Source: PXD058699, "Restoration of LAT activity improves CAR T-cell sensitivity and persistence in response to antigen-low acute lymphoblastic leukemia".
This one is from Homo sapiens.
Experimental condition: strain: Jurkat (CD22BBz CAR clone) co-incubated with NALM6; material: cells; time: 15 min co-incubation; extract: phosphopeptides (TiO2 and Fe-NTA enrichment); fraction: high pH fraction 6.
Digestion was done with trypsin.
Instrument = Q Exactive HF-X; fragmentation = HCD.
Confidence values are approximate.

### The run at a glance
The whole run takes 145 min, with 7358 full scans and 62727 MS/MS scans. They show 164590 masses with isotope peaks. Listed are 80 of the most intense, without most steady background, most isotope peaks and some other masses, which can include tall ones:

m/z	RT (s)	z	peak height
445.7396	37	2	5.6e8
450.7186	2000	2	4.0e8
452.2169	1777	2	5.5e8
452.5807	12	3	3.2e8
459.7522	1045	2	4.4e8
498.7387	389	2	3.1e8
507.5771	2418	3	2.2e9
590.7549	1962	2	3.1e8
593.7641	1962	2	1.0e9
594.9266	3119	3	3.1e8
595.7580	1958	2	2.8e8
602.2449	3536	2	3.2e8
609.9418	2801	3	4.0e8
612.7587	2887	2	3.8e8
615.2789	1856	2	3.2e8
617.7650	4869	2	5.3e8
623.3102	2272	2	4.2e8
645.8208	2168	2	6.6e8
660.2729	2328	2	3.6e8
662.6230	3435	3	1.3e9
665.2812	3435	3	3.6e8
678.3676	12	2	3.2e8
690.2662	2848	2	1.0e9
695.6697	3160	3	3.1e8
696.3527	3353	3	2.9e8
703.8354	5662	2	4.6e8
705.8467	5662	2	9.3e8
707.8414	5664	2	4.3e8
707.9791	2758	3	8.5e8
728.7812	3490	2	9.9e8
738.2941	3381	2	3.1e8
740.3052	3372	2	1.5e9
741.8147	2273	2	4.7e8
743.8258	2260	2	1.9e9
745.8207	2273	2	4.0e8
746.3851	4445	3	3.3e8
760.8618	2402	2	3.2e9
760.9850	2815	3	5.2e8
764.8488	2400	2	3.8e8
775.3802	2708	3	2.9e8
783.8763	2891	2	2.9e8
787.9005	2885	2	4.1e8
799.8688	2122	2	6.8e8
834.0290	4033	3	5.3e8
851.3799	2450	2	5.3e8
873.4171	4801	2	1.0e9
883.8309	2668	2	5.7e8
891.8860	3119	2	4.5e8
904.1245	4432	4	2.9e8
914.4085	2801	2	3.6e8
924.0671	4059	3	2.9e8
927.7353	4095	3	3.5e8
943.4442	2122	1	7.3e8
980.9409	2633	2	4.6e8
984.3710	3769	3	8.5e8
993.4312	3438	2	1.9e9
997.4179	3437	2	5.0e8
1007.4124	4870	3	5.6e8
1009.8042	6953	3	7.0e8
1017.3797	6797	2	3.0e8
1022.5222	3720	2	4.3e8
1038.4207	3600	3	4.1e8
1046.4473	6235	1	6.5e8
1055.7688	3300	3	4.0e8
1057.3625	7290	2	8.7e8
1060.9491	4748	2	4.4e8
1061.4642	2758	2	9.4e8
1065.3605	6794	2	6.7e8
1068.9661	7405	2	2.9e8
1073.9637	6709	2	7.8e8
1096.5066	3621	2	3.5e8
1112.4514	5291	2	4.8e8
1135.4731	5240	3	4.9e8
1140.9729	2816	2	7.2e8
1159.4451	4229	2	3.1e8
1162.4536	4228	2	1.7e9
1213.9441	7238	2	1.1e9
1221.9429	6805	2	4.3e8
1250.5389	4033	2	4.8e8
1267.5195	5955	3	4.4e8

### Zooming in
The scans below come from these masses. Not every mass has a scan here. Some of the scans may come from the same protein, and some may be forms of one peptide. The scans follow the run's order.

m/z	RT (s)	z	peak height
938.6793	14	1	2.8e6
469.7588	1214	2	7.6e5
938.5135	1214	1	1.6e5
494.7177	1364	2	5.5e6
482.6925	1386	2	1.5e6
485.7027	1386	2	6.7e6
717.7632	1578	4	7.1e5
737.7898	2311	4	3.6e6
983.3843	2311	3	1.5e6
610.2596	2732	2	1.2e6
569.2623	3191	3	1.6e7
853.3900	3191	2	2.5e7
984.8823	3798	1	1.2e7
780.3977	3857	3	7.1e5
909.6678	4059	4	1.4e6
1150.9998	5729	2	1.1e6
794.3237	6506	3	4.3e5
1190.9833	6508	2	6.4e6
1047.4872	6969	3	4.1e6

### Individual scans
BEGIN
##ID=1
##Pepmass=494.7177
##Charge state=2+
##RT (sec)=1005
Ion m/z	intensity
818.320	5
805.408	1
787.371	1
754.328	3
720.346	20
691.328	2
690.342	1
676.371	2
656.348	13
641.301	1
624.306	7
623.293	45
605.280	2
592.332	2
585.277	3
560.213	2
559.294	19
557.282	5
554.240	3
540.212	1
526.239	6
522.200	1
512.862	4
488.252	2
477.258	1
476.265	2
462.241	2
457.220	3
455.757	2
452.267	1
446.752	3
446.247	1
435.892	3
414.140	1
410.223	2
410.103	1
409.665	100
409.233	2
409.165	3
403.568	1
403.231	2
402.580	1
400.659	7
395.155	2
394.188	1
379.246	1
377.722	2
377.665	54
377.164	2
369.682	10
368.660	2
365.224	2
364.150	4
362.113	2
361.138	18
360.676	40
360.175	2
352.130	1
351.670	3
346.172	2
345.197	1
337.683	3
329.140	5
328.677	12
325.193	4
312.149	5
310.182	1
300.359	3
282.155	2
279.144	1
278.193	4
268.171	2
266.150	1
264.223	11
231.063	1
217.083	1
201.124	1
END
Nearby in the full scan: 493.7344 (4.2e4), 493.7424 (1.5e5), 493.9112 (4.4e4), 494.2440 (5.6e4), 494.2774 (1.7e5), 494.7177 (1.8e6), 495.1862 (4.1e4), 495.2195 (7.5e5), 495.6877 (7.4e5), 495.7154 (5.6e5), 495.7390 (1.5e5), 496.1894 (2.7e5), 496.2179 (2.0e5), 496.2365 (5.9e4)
Leading candidate: GLPPS(ph)M(ox)ER(+6) (98%)
Source protein: RNA-binding motif protein, X chromosome (RBMX, P38159)
Fragment matches: 268.171 [b3], 310.182 [y2], 312.149 [y5-H3PO4^2], 329.140 [y5-CH4SO^2], 352.130 [y5-H2O^2], 360.676 [y6-H3PO4^2], 361.138 [y5^2], 362.113 [int PPS(ph)], 365.224 [b4], 377.665 [y6-CH4SO^2], 400.659 [y6-H2O^2], 409.665 [y6^2], 457.220 [y3], 526.239 [y4-H3PO4], 623.293 [y5-H3PO4], 720.346 [y6-H3PO4], 754.328 [y6-CH4SO], 818.320 [y6]

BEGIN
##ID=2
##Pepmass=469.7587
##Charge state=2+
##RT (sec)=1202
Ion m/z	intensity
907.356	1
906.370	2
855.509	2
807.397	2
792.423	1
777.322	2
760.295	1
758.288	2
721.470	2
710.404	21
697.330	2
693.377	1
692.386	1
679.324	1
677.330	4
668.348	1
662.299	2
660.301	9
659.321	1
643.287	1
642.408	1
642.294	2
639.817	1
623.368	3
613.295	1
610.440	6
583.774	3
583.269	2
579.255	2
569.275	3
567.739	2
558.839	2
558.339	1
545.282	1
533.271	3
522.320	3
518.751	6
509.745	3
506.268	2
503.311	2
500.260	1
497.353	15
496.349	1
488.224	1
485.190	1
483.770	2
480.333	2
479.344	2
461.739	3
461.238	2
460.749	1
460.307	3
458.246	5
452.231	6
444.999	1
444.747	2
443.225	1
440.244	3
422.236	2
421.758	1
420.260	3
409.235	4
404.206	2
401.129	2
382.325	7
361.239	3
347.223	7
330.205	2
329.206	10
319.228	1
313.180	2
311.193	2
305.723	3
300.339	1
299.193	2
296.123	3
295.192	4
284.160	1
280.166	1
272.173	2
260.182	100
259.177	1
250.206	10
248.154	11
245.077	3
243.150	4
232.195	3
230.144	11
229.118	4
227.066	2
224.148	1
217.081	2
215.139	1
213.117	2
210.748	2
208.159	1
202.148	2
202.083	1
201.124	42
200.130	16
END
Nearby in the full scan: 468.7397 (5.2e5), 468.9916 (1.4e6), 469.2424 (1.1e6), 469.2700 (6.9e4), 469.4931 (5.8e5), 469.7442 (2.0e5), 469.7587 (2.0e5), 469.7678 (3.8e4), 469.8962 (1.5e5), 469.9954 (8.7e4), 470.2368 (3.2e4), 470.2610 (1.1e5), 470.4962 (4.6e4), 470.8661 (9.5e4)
Leading candidate: DISTLNSGK(+4) (85%); something else (15%)
Source protein: Dolichyl-diphosphooligosaccharide--protein glycosyltransferase subunit 1 (RPN1, P04843)
Fragment matches: 201.124 [a2], 208.159 [y2], 229.118 [b2], 295.192 [y3], 409.235 [y4], 460.749 [p-H2O^2], 461.238 [p-NH3^2], 522.320 [y5], 623.368 [y6], 692.386 [y7-H2O], 693.377 [y7-NH3], 710.404 [y7]

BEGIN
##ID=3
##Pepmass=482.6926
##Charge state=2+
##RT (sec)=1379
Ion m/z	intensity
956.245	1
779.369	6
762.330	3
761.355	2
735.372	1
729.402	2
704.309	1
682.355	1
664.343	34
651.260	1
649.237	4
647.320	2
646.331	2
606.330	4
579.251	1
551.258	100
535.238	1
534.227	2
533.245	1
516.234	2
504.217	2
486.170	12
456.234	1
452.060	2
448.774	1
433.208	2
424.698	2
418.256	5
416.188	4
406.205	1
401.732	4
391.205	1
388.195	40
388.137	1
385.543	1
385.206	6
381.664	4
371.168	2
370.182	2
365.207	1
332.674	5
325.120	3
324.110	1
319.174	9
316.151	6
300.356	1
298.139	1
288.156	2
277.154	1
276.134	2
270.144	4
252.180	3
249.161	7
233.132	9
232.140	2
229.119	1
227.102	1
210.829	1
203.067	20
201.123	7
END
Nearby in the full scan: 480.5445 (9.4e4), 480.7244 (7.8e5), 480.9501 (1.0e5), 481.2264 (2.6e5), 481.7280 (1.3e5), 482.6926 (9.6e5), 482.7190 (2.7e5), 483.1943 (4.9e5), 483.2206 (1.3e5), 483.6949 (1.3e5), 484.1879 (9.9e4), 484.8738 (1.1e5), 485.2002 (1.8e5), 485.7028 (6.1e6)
Leading candidate: SDLYS(ph)SGR (95%)
Source protein: RNA-binding motif protein, X chromosome (RBMX, P38159)
Fragment matches: 201.123 [int DL-CO], 203.067 [b2], 229.119 [int DL], 232.140 [y2], 249.161 [int LY-CO], 276.134 [y5-H3PO4^2], 277.154 [int LY], 288.156 [a3], 298.139 [b3-H2O], 316.151 [b3], 319.174 [y3], 325.120 [y5^2], 332.674 [y6-H3PO4^2], 381.664 [y6^2], 388.195 [y4-H3PO4], 486.170 [y4], 551.258 [y5-H3PO4], 649.237 [y5], 664.343 [y6-H3PO4], 779.369 [y7-H3PO4]

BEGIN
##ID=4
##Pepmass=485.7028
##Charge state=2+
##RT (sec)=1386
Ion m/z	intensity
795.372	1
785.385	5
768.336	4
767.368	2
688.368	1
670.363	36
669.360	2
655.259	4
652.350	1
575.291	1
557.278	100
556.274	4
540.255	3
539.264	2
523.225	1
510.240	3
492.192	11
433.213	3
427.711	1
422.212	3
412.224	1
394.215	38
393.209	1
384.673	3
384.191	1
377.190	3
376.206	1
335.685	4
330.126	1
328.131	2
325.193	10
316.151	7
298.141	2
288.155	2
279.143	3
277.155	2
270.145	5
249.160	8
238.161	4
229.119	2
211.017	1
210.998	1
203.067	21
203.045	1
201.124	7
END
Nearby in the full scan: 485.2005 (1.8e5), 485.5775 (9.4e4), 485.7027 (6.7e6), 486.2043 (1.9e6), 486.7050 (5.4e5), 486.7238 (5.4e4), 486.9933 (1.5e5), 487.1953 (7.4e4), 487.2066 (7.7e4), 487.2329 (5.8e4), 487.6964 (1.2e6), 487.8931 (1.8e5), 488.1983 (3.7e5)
Against scan 3, this peptide measures about 6.02 Da heavier. The peaks in common include that scan's b2 and b3. Shifted by that mass, divided by the ion's charge: scan 3's y2 to 238.161, y3 to 325.193, y4 to 492.192, y5 to 655.259, y5^2 to 328.131.
Leading candidate: SDLYS(ph)SGR(+6) (98%)
Source protein: RNA-binding motif protein, X chromosome (RBMX, P38159)
Fragment matches: 201.124 [int DL-CO], 203.067 [b2], 229.119 [int DL], 238.161 [y2], 249.160 [int LY-CO], 277.155 [int LY], 279.143 [y5-H3PO4^2], 288.155 [a3], 298.141 [b3-H2O], 316.151 [b3], 325.193 [y3], 328.131 [y5^2], 335.685 [y6-H3PO4^2], 384.673 [y6^2], 394.215 [y4-H3PO4], 492.192 [y4], 557.278 [y5-H3PO4], 655.259 [y5], 670.363 [y6-H3PO4], 768.336 [y6], 785.385 [y7-H3PO4]

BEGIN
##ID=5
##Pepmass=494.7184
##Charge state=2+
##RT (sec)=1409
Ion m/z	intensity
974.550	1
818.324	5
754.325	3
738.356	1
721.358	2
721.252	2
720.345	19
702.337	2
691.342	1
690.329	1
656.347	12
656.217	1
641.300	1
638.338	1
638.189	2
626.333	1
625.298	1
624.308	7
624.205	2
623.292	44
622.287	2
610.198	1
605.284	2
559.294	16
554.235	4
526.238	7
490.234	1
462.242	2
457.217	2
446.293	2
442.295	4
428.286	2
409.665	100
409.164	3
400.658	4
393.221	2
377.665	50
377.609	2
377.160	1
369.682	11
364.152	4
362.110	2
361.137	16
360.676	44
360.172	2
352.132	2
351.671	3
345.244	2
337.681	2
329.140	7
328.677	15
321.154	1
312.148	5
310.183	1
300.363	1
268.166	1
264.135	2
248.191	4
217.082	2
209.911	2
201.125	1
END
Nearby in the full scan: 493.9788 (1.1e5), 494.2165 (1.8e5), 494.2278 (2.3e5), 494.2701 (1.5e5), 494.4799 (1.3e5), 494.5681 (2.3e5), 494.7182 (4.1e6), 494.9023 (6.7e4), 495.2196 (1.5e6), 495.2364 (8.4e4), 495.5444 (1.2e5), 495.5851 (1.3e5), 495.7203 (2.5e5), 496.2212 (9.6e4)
Same precursor as scan 1, but 7 min later. Recurring here: scan 1's b3, y2, y3, y5^2, y6 and y6^2.
Leading candidate: GLPPS(ph)M(ox)ER(+6) (99%)
Source protein: RNA-binding motif protein, X chromosome (RBMX, P38159)
Fragment matches: 268.166 [b3], 310.183 [y2], 312.148 [y5-H3PO4^2], 329.140 [y5-CH4SO^2], 352.132 [y5-H2O^2], 360.676 [y6-H3PO4^2], 361.137 [y5^2], 362.110 [int PPS(ph)], 377.665 [y6-CH4SO^2], 393.221 [y3-CH4SO], 400.658 [y6-H2O^2], 409.665 [y6^2], 457.217 [y3], 526.238 [y4-H3PO4], 623.292 [y5-H3PO4], 638.189 [int PPS(ph)M(ox)E], 720.345 [y6-H3PO4], 754.325 [y6-CH4SO], 818.324 [y6]

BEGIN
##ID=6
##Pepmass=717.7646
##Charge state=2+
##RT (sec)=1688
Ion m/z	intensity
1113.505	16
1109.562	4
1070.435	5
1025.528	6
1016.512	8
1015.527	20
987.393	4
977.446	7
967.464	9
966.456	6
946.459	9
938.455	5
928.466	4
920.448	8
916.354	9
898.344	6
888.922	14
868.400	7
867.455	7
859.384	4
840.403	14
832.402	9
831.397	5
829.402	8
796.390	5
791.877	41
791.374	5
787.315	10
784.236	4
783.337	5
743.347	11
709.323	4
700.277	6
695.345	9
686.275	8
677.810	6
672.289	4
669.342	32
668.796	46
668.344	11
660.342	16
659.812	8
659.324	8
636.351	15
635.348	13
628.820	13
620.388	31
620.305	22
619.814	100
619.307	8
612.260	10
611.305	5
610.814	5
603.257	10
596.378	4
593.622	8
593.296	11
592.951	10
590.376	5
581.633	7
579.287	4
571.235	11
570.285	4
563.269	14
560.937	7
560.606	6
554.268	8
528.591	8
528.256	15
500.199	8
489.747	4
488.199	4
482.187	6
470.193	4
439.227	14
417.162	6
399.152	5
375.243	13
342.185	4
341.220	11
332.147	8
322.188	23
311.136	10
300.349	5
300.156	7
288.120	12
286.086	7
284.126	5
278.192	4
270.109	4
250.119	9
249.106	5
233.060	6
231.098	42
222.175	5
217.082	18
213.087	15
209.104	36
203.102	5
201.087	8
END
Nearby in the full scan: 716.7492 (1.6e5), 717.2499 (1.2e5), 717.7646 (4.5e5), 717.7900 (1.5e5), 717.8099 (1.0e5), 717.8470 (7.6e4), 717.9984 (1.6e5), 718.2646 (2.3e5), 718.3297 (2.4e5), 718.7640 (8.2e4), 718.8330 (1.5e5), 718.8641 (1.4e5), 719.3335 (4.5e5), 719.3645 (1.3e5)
Leading candidate: TDAEAT(ph)DTEATET (55%); TDAEATDT(ph)EATET (20%); TDAEATDTEAT(ph)ET (10%); something else (15%)
Positional isomers that this scan does not fully resolve.
Source protein: Small ribosomal subunit protein bS16m (MRPS16, Q9Y3D3)
Fragment matches (best match): 217.082 [b2], 231.098 [y2-H2O], 249.106 [y2], 270.109 [b3-H2O], 288.120 [b3], 332.147 [y3-H2O], 399.152 [b4-H2O], 417.162 [b4], 470.193 [b5-H2O], 488.199 [b5], 571.235 [b6-H3PO4], 784.236 [b7], 787.315 [b8-H3PO4], 916.354 [b9-H3PO4], 987.393 [b10-H3PO4]

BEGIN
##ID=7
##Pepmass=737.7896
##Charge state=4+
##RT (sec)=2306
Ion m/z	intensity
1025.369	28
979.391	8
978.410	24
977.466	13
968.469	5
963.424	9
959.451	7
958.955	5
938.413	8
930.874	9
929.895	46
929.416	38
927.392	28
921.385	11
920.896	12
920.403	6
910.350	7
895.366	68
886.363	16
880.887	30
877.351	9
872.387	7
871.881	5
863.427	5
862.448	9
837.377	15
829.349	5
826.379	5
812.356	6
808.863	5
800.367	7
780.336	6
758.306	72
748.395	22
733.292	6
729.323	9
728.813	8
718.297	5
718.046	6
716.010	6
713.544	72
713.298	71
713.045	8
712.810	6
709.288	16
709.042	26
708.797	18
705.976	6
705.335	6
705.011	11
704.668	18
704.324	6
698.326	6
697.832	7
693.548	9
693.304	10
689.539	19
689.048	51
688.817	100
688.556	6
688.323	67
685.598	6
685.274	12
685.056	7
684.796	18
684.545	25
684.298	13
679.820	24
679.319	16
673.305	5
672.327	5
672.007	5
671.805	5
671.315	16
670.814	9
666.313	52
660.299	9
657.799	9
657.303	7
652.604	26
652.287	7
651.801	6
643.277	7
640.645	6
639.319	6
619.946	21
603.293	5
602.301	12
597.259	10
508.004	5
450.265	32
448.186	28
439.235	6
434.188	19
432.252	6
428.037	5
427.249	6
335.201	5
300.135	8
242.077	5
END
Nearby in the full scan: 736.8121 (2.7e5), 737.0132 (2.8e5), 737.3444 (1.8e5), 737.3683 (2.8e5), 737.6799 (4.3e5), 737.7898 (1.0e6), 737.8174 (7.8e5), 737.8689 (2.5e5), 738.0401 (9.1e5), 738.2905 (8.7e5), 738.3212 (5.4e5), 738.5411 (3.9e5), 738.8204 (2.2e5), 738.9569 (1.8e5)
Leading candidate: DR(+6)DYSDHPSGGSYR(+6)DS(ph)YES(ph)YGNSR(+6) (40%); DR(+6)DYSDHPSGGS(ph)YR(+6)DSYES(ph)YGNSR(+6) (25%); DR(+6)DYSDHPSGGSY(ph)R(+6)DSYES(ph)YGNSR(+6) (10%); DR(+6)DYSDHPSGGSYR(+6)DSY(ph)ES(ph)YGNSR(+6) (5%); something else (20%)
Positional isomers that this scan does not fully resolve.
Source protein: RNA-binding motif protein, X chromosome (RBMX, P38159) (or a close relative), if the peptide is right
Fragment matches (best match): 439.235 [y4], 448.186 [b7^2], 597.259 [b11^2], 602.301 [y5], 643.277 [b5], 671.315 [y6-H3PO4], 685.274 [y17^3], 713.298 [p-H3PO4^4], 713.544 [p-H3PO4^4 M+1], 733.292 [p-H2O^4], 758.306 [b6], 800.367 [y7-H3PO4], 829.349 [y13-H3PO4^2], 877.351 [b7-H2O], 886.363 [y15-H3PO4^2], 895.366 [b7], 963.424 [y8-H3PO4], 978.410 [y17-H3PO4^2]

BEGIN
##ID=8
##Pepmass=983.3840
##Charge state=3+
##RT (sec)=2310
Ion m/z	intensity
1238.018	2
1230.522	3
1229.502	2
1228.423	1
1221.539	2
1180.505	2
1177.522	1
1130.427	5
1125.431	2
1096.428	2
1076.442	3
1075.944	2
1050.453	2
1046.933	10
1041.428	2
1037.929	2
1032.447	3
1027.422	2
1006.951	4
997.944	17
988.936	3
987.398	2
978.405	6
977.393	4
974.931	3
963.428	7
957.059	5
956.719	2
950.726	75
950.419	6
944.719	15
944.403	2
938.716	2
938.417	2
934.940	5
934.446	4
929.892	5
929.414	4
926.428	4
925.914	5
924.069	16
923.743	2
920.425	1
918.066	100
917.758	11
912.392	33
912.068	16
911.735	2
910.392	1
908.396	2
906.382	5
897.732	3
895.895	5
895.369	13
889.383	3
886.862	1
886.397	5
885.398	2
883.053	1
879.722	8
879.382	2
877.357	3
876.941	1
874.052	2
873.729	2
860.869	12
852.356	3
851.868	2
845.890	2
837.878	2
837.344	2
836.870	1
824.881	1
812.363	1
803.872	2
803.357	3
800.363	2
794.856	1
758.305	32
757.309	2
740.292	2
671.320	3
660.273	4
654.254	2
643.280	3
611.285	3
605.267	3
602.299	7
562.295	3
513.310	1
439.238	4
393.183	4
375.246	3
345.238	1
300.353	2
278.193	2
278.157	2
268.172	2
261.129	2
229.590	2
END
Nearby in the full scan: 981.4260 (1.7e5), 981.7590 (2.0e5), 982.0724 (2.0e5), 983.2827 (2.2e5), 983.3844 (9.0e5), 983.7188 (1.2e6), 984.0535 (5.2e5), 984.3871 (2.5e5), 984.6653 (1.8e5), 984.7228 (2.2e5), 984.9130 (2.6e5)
Leading candidate: DR(+6)DYSDHPSGGSYR(+6)DS(ph)YES(ph)YGNSR(+6) (85%); DR(+6)DYSDHPS(ph)GGSYR(+6)DSYES(ph)YGNSR(+6) (5%); DR(+6)DYSDHPSGGS(ph)YR(+6)DSYES(ph)YGNSR(+6) (5%)
Positional isomers that this scan does not fully resolve.
Source protein: RNA-binding motif protein, X chromosome (RBMX, P38159) (or a close relative)
Fragment matches (best match): 261.129 [b2-NH3], 268.172 [y2], 278.157 [b2], 393.183 [b3], 439.238 [y4], 602.299 [y5], 643.280 [b5], 671.320 [y6-H3PO4], 740.292 [b6-H2O], 758.305 [b6], 794.856 [b14-NH3^2], 800.363 [y7-H3PO4], 803.357 [b14^2], 851.868 [b15-H2O^2], 852.356 [b15-NH3^2], 860.869 [b15^2], 877.357 [b7-H2O], 895.369 [b7], 950.726 [p-H3PO4^3], 963.428 [y8-H3PO4], 977.393 [p-H2O^3], 978.405 [y17-H3PO4^2], 1041.428 [b18-H3PO4^2], 1046.933 [y18-H3PO4^2], 1130.427 [y9-H3PO4], 1229.502 [y21-H3PO4^2]

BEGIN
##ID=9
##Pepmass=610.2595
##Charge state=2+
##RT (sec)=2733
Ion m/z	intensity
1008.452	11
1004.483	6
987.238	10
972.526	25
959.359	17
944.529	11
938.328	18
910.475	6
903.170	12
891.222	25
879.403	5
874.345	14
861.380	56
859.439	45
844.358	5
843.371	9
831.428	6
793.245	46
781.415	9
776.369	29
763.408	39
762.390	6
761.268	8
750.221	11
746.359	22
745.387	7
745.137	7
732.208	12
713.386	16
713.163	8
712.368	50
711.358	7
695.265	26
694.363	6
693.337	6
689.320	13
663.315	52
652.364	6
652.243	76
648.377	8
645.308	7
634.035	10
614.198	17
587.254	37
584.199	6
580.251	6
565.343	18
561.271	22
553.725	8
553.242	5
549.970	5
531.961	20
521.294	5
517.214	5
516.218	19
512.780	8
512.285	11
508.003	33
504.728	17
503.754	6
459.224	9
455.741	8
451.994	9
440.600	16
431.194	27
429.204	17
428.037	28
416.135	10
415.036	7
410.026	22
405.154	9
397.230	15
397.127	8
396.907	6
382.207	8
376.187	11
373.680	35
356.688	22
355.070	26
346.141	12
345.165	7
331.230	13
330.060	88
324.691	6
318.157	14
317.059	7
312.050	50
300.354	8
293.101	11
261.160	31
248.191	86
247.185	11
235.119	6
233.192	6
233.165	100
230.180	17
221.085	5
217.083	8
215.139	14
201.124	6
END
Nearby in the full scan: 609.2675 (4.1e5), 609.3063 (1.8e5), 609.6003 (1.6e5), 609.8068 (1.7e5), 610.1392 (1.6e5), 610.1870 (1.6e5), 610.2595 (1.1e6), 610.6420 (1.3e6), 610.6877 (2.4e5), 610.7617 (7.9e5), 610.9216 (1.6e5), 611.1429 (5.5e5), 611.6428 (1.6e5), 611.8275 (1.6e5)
Leading candidate: LFDT(ph)PHT(ph)PK(+4) (99%)
Source protein: Wee1-like protein kinase (WEE1, P30291)
Fragment matches: 230.180 [y2-H2O], 233.165 [a2], 248.191 [y2], 261.160 [b2], 331.230 [y3-H3PO4], 373.680 [y6-H3PO4^2], 376.187 [b3], 416.135 [int T(ph)PH], 429.204 [y3], 431.194 [y7-H3PO4^2], 459.224 [b4-H3PO4], 504.728 [y8-H3PO4^2], 561.271 [p-H3PO4^2], 565.343 [y5-H3PO4], 645.308 [y5-H2O], 663.315 [y5], 693.337 [b6-H3PO4], 746.359 [y6-H3PO4], 861.380 [y7-H3PO4], 874.345 [b7-H3PO4], 959.359 [y7], 1008.452 [y8-H3PO4]

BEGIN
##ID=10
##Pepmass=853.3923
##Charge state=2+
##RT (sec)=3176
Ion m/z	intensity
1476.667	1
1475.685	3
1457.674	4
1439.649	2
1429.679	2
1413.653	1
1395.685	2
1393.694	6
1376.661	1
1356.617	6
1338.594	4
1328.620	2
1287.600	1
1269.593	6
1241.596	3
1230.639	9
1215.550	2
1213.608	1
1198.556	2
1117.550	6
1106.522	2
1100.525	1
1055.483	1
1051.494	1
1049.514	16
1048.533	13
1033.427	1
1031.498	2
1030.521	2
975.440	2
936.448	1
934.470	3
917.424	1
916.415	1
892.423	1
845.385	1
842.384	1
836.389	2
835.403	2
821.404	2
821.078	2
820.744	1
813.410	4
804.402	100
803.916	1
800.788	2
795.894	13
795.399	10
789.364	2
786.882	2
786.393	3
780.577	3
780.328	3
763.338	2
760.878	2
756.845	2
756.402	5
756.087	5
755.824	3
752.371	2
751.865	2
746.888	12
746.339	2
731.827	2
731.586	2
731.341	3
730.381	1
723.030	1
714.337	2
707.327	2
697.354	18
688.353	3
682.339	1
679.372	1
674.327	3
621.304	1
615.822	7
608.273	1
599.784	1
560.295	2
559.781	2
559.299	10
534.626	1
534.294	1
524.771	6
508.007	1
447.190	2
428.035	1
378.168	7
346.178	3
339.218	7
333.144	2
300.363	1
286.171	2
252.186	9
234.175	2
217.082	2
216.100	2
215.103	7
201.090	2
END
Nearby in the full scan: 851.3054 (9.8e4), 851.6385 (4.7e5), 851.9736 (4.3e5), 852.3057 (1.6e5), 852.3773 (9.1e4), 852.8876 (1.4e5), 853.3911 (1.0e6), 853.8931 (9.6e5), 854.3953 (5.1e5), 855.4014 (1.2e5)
Leading candidate: DVYLS(ph)PR(+6)DDGYSTK(+4) (99%)
Source protein: RNA-binding motif protein, X chromosome (RBMX, P38159) (or a close relative)
Fragment matches: 215.103 [b2], 234.175 [y2-H2O], 252.186 [y2], 339.218 [y3], 378.168 [b3], 524.771 [y9^2], 559.299 [y5], 608.273 [y10^2], 615.822 [y11-H3PO4^2], 674.327 [y6], 697.354 [y12-H3PO4^2], 746.339 [y12^2], 746.888 [y13-H3PO4^2], 786.882 [y13-H2O^2], 789.364 [y7], 804.402 [p-H3PO4^2], 917.424 [b7], 934.470 [b8-H3PO4], 1030.521 [y9-H2O], 1031.498 [y9-NH3], 1048.533 [y9], 1049.514 [b9-H3PO4], 1106.522 [b10-H3PO4], 1117.550 [y10-H3PO4], 1215.550 [y10], 1230.639 [y11-H3PO4], 1269.593 [b11-H3PO4], 1328.620 [y11], 1356.617 [b12-H3PO4], 1393.694 [y12-H3PO4], 1457.674 [b13-H3PO4]

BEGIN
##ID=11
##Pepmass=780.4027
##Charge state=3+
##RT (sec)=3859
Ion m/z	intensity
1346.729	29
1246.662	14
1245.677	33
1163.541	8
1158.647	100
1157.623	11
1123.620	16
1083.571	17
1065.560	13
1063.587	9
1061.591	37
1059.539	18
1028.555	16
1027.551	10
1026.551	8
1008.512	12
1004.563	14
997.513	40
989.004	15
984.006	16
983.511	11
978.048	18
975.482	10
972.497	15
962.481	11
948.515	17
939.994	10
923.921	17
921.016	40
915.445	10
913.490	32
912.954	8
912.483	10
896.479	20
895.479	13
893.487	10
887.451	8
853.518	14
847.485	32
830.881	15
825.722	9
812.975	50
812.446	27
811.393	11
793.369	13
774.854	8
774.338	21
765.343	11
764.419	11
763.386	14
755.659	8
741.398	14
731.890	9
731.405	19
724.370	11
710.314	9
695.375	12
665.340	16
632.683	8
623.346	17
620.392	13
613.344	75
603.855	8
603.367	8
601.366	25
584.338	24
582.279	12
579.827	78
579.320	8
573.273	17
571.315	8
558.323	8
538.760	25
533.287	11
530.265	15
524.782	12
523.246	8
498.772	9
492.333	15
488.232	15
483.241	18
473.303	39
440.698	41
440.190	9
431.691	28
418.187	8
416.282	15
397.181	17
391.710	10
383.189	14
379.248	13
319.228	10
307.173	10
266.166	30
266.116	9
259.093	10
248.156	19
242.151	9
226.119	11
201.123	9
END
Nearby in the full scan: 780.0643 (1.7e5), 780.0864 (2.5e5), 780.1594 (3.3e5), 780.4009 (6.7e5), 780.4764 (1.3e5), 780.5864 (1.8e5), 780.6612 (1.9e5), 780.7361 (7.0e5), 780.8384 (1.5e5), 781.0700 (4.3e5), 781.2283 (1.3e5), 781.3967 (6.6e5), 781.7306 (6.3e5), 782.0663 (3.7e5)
Leading candidate: K(+4)DS(ph)LGAHSITSPGGNNVQLIDK(+4) (98%)
Source protein: SEC14-like protein 1 (SEC14L1, Q92503)
Fragment matches: 242.151 [int LGA], 248.156 [b2], 266.166 [y2], 379.248 [y3], 391.710 [b8-H3PO4^2], 397.181 [b7^2], 431.691 [b8-H2O^2], 440.190 [int PGGNN], 440.698 [b8^2], 488.232 [b9-H2O^2], 492.333 [y4], 498.772 [b10-H3PO4^2], 538.760 [b10-H2O^2], 558.323 [b6-H3PO4], 571.315 [y11-NH3^2], 579.827 [y11^2], 582.279 [b11-H2O^2], 603.367 [y5-NH3], 620.392 [y5], 623.346 [y12^2], 695.375 [b7-H3PO4], 793.369 [b7], 1004.563 [y9], 1061.591 [y10], 1083.571 [b11-H3PO4], 1158.647 [y11], 1163.541 [b11-H2O], 1245.677 [y12], 1346.729 [y13]

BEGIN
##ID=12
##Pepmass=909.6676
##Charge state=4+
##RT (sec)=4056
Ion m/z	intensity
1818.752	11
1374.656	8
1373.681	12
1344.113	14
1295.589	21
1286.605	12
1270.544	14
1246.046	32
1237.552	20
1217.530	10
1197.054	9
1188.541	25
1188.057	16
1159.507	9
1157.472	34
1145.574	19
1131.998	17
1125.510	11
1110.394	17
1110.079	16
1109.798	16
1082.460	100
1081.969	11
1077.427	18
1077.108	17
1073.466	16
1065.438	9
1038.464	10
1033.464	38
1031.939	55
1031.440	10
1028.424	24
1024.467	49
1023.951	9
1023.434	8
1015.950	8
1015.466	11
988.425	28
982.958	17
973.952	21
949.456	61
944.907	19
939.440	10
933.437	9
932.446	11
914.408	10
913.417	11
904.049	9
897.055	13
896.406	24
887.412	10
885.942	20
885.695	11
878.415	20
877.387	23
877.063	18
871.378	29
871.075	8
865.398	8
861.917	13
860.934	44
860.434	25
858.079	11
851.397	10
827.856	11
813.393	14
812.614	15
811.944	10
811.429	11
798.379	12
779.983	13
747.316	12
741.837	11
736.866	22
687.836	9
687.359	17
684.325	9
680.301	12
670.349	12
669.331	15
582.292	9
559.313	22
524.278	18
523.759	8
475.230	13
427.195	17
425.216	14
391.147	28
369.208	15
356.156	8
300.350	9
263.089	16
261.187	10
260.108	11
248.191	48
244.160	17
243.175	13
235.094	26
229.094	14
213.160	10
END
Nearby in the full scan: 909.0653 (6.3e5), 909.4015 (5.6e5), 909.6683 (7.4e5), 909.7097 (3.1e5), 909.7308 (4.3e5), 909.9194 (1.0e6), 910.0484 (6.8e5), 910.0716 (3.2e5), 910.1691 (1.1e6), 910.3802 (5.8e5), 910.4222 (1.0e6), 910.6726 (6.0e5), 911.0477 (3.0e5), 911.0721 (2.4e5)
Leading candidate: MMQK(+4)PGSNAPVGGNVTSSFSGDDLEC(cam)R(+6)ETASS(ph)PK(+4) (75%); MMQK(+4)PGSNAPVGGNVTSSFSGDDLEC(cam)R(+6)ETAS(ph)SPK(+4) (15%); MMQK(+4)PGSNAPVGGNVTSSFSGDDLEC(cam)R(+6)ET(ph)ASSPK(+4) (5%)
Positional isomers that this scan does not fully resolve.
Source protein: Cancer/testis antigen family 45 member A1 (CT45A1, Q5HYN5) (or a close relative)
Fragment matches (best match): 229.094 [int GGN], 235.094 [a2], 248.191 [y2], 260.108 [int MQ], 261.187 [int QK(+4)], 263.089 [b2], 356.156 [int PGSN], 391.147 [b3], 425.216 [int PVGGN], 427.195 [int PGSNA], 475.230 [b9^2], 523.759 [b10^2], 684.325 [y11^2], 736.866 [b15^2], 741.837 [y12^2], 827.856 [y14^2], 871.378 [y15^2], 878.415 [b8], 896.406 [y25^3], 939.440 [b19-NH3^2], 944.907 [y16^2], 949.456 [b9], 982.958 [b20-NH3^2], 988.425 [y17^2], 1023.434 [y18-NH3^2], 1031.939 [y18^2], 1033.464 [y19-H3PO4^2], 1038.464 [y30^3], 1073.466 [y19-H2O^2], 1082.460 [y19^2], 1125.510 [y9], 1131.998 [y20^2], 1145.574 [b11], 1197.054 [y23-H3PO4^2], 1217.530 [y22^2], 1246.046 [y23^2], 1295.589 [y24^2], 1344.113 [y25^2], 1373.681 [b14]

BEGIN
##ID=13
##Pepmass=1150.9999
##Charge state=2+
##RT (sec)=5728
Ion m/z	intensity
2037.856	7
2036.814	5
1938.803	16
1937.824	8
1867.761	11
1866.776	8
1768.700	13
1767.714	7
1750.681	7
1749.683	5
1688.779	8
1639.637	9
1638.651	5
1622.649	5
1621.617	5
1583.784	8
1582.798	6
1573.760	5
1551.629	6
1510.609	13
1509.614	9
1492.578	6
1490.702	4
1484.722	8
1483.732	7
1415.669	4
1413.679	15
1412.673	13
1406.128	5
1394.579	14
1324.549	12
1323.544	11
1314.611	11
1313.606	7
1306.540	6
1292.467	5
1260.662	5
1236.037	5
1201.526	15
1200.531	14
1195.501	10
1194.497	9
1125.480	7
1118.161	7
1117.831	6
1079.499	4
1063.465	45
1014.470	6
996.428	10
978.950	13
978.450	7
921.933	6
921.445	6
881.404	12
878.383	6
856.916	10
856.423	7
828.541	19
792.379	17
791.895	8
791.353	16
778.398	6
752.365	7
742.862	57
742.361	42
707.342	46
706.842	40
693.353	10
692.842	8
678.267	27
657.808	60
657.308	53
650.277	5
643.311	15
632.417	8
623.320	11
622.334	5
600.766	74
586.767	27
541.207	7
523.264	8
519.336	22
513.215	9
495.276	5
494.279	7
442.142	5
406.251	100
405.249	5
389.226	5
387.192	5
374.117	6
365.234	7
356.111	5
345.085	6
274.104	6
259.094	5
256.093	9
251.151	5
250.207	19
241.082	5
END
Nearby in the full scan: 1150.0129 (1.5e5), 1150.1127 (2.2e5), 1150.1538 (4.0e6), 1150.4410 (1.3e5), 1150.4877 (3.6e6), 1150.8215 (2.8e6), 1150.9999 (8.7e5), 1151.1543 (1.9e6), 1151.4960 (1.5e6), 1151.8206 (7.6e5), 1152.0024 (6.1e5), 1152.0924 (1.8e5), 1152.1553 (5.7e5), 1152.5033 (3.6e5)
Leading candidate: DSALQDT(ph)DDSDDDPVLIPGAR(+6) (85%); something else (15%)
Source protein: DDB1- and CUL4-associated factor 6 (DCAF6, Q58WW2)
Fragment matches: 256.093 [b3-H2O], 274.104 [b3], 387.192 [b4], 389.226 [y4-NH3], 406.251 [y4], 519.336 [y5], 632.417 [y6], 828.541 [y8], 1260.662 [y12], 1490.702 [y14], 1573.760 [y15-H3PO4], 1688.779 [y16-H3PO4]

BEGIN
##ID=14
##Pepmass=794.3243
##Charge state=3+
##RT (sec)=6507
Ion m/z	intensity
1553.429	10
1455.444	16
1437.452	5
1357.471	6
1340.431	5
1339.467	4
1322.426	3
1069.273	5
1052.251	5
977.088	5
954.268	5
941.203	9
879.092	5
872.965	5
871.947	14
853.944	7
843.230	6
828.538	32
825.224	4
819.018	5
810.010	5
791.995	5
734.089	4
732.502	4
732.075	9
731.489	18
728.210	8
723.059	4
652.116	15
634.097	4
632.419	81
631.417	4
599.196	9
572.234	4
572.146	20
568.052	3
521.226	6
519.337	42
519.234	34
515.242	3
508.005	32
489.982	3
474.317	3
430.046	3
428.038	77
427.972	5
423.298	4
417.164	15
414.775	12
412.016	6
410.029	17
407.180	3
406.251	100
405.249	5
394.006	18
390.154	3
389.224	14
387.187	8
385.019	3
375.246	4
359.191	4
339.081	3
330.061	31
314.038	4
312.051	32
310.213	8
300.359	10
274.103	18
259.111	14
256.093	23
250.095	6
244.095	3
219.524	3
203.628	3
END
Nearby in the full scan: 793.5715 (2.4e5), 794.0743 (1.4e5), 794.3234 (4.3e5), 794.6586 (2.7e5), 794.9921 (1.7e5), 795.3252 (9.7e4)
Relative to scan 13, this peptide measures about 79.97 Da heavier. The peaks in common include that scan's b3, b4, y4, y5, y6 and y8.
Leading candidate: DSALQDT(ph)DDS(ph)DDDPVLIPGAR(+6) (90%)
Source protein: DDB1- and CUL4-associated factor 6 (DCAF6, Q58WW2)
Fragment matches: 203.628 [y4^2], 244.095 [int QD], 256.093 [b3-H2O], 274.103 [b3], 310.213 [int PVL], 359.191 [a4], 387.187 [b4], 389.224 [y4-NH3], 406.251 [y4], 414.775 [y8^2], 423.298 [int PVLI], 515.242 [b5], 519.337 [y5], 632.419 [y6], 731.489 [y7], 828.538 [y8], 1340.431 [b12-H3PO4], 1455.444 [b13-H3PO4], 1553.429 [b13]

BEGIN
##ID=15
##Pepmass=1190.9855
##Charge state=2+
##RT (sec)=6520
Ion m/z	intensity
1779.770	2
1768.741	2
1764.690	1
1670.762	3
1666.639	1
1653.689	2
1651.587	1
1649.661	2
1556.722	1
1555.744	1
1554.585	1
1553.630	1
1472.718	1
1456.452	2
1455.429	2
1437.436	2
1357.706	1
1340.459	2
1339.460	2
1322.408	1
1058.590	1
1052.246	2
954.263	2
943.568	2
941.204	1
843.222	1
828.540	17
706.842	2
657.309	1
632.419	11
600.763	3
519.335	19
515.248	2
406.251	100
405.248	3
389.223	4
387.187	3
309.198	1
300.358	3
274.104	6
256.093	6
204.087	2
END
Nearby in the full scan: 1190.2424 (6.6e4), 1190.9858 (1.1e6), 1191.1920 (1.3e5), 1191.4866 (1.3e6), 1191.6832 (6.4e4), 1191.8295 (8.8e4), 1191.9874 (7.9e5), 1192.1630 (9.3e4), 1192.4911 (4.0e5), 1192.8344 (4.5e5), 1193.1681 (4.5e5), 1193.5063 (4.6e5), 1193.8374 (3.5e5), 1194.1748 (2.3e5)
Same neutral mass as scan 14, in a different charge state and at about the same time. Recurring here: scan 14's b3, b4, b5, y4, y5, y6 and y8.
Leading candidate: DSALQDT(ph)DDS(ph)DDDPVLIPGAR(+6) (99%)
Source protein: DDB1- and CUL4-associated factor 6 (DCAF6, Q58WW2)
Fragment matches: 256.093 [b3-H2O], 274.104 [b3], 309.198 [y3], 387.187 [b4], 389.223 [y4-NH3], 406.251 [y4], 515.248 [b5], 519.335 [y5], 632.419 [y6], 828.540 [y8], 943.568 [y9], 1058.590 [y10], 1768.741 [y16-H3PO4]

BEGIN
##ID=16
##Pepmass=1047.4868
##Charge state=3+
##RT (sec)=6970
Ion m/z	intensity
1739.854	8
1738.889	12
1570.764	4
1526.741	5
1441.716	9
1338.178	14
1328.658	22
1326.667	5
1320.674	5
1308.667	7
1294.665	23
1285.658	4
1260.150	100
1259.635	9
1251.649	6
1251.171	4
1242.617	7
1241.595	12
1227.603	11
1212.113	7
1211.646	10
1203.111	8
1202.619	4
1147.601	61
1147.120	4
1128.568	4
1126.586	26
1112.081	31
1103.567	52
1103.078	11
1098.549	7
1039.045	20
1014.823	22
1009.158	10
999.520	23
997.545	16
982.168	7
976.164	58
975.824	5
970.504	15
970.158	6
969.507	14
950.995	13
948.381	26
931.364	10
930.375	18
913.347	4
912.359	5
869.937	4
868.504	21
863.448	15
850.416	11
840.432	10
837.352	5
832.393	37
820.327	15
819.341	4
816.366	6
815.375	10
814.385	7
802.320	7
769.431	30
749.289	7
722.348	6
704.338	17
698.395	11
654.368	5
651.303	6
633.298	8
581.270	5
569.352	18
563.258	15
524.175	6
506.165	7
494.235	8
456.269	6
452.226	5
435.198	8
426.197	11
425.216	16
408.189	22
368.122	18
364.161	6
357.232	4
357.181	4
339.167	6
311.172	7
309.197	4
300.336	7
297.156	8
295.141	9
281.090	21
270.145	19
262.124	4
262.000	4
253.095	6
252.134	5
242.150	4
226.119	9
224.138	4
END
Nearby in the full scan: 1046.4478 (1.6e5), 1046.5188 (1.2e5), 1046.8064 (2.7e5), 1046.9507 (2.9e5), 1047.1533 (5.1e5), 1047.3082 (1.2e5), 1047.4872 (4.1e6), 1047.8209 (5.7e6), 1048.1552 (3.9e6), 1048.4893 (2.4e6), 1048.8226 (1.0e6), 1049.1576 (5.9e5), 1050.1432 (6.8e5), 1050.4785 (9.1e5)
Leading candidate: S(ph)LSSS(ph)PQAQPPR(+6)PAELSDEEVAELFQR(+6) (90%); SLS(ph)SS(ph)PQAQPPR(+6)PAELSDEEVAELFQR(+6) (5%)
Positional isomers that this scan does not fully resolve.
Source protein: GRIP1-associated protein 1 (GRIPAP1, Q4V328)
Fragment matches (best match): 226.119 [int PQ], 253.095 [a2], 270.145 [b3-H3PO4], 281.090 [b2], 297.156 [int PQA], 309.197 [y2], 357.181 [b4-H3PO4], 357.232 [int PPR(+6)], 368.122 [b3], 425.216 [int PQAQ], 456.269 [y3], 524.175 [b5-H3PO4], 569.352 [y4], 654.368 [int PPR(+6)PAE], 698.395 [y5], 749.289 [b7-H3PO4], 769.431 [y6], 820.327 [b8-H3PO4], 868.504 [y7], 869.937 [y15^2], 948.381 [b9-H3PO4], 950.995 [y16^2], 997.545 [y8], 999.520 [y17^2], 1014.823 [p-H3PO4^3], 1039.045 [y18-H2O^2], 1103.078 [y19-H2O^2], 1103.567 [y19-NH3^2], 1112.081 [y19^2], 1126.586 [y9], 1147.601 [y20^2], 1202.619 [y21-H2O^2], 1203.111 [y21-NH3^2], 1211.646 [y21^2], 1241.595 [y10], 1251.649 [y22-NH3^2], 1260.150 [y22^2], 1294.665 [y23-H3PO4^2], 1328.658 [y11], 1338.178 [y24-H3PO4^2], 1441.716 [y12], 1570.764 [y13], 1738.889 [y15]

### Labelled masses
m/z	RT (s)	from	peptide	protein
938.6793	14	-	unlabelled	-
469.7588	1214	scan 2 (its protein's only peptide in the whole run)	DISTLNSGK(+4)	RPN1 (rests on one peptide)
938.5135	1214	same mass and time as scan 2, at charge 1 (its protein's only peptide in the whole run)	DISTLNSGK(+4)	RPN1 (rests on one peptide)
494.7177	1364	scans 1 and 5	GLPPS(ph)M(ox)ER(+6)	RBMX
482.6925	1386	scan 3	SDLYS(ph)SGR	RBMX
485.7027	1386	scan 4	SDLYS(ph)SGR(+6)	RBMX
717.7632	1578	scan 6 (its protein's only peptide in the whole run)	TDAEAT(ph)DTEATET (site uncertain)	MRPS16 (rests on one peptide)
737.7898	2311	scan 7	DR(+6)DYSDHPSGGSYR(+6)DS(ph)YES(ph)YGNSR(+6) (only a guess)	RBMX (or a close relative), if the peptide is right
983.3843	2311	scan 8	DR(+6)DYSDHPSGGSYR(+6)DS(ph)YES(ph)YGNSR(+6) (site uncertain)	RBMX (or a close relative)
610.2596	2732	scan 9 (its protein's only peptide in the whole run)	LFDT(ph)PHT(ph)PK(+4)	WEE1 (rests on one peptide)
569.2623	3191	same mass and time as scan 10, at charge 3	DVYLS(ph)PR(+6)DDGYSTK(+4)	RBMX (or a close relative)
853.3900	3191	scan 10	DVYLS(ph)PR(+6)DDGYSTK(+4)	RBMX (or a close relative)
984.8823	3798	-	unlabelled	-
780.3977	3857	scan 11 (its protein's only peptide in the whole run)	K(+4)DS(ph)LGAHSITSPGGNNVQLIDK(+4)	SEC14L1 (rests on one peptide)
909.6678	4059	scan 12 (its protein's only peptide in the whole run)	MMQK(+4)PGSNAPVGGNVTSSFSGDDLEC(cam)R(+6)ETASS(ph)PK(+4) (site uncertain)	CT45A1 (or a close relative) (rests on one peptide)
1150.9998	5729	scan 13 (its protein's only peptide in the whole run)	DSALQDT(ph)DDSDDDPVLIPGAR(+6)	DCAF6 (rests on one peptide)
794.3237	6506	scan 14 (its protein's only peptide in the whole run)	DSALQDT(ph)DDS(ph)DDDPVLIPGAR(+6)	DCAF6 (rests on one peptide)
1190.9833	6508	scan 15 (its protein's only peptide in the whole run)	DSALQDT(ph)DDS(ph)DDDPVLIPGAR(+6)	DCAF6 (rests on one peptide)
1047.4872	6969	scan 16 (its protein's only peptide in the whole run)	S(ph)LSSS(ph)PQAQPPR(+6)PAELSDEEVAELFQR(+6) (site uncertain)	GRIPAP1 (rests on one peptide)

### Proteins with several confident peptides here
- Scans 1, 3, 4, 5, 8 and 10: 4 peptides of RNA-binding motif protein, X chromosome (RBMX, P38159). These scans cover residues 204-217, 269-292, 332-339 and 348-355 of its 391 residues. 2 of the peptides could also come from a close relative. Scan 7 may belong here too.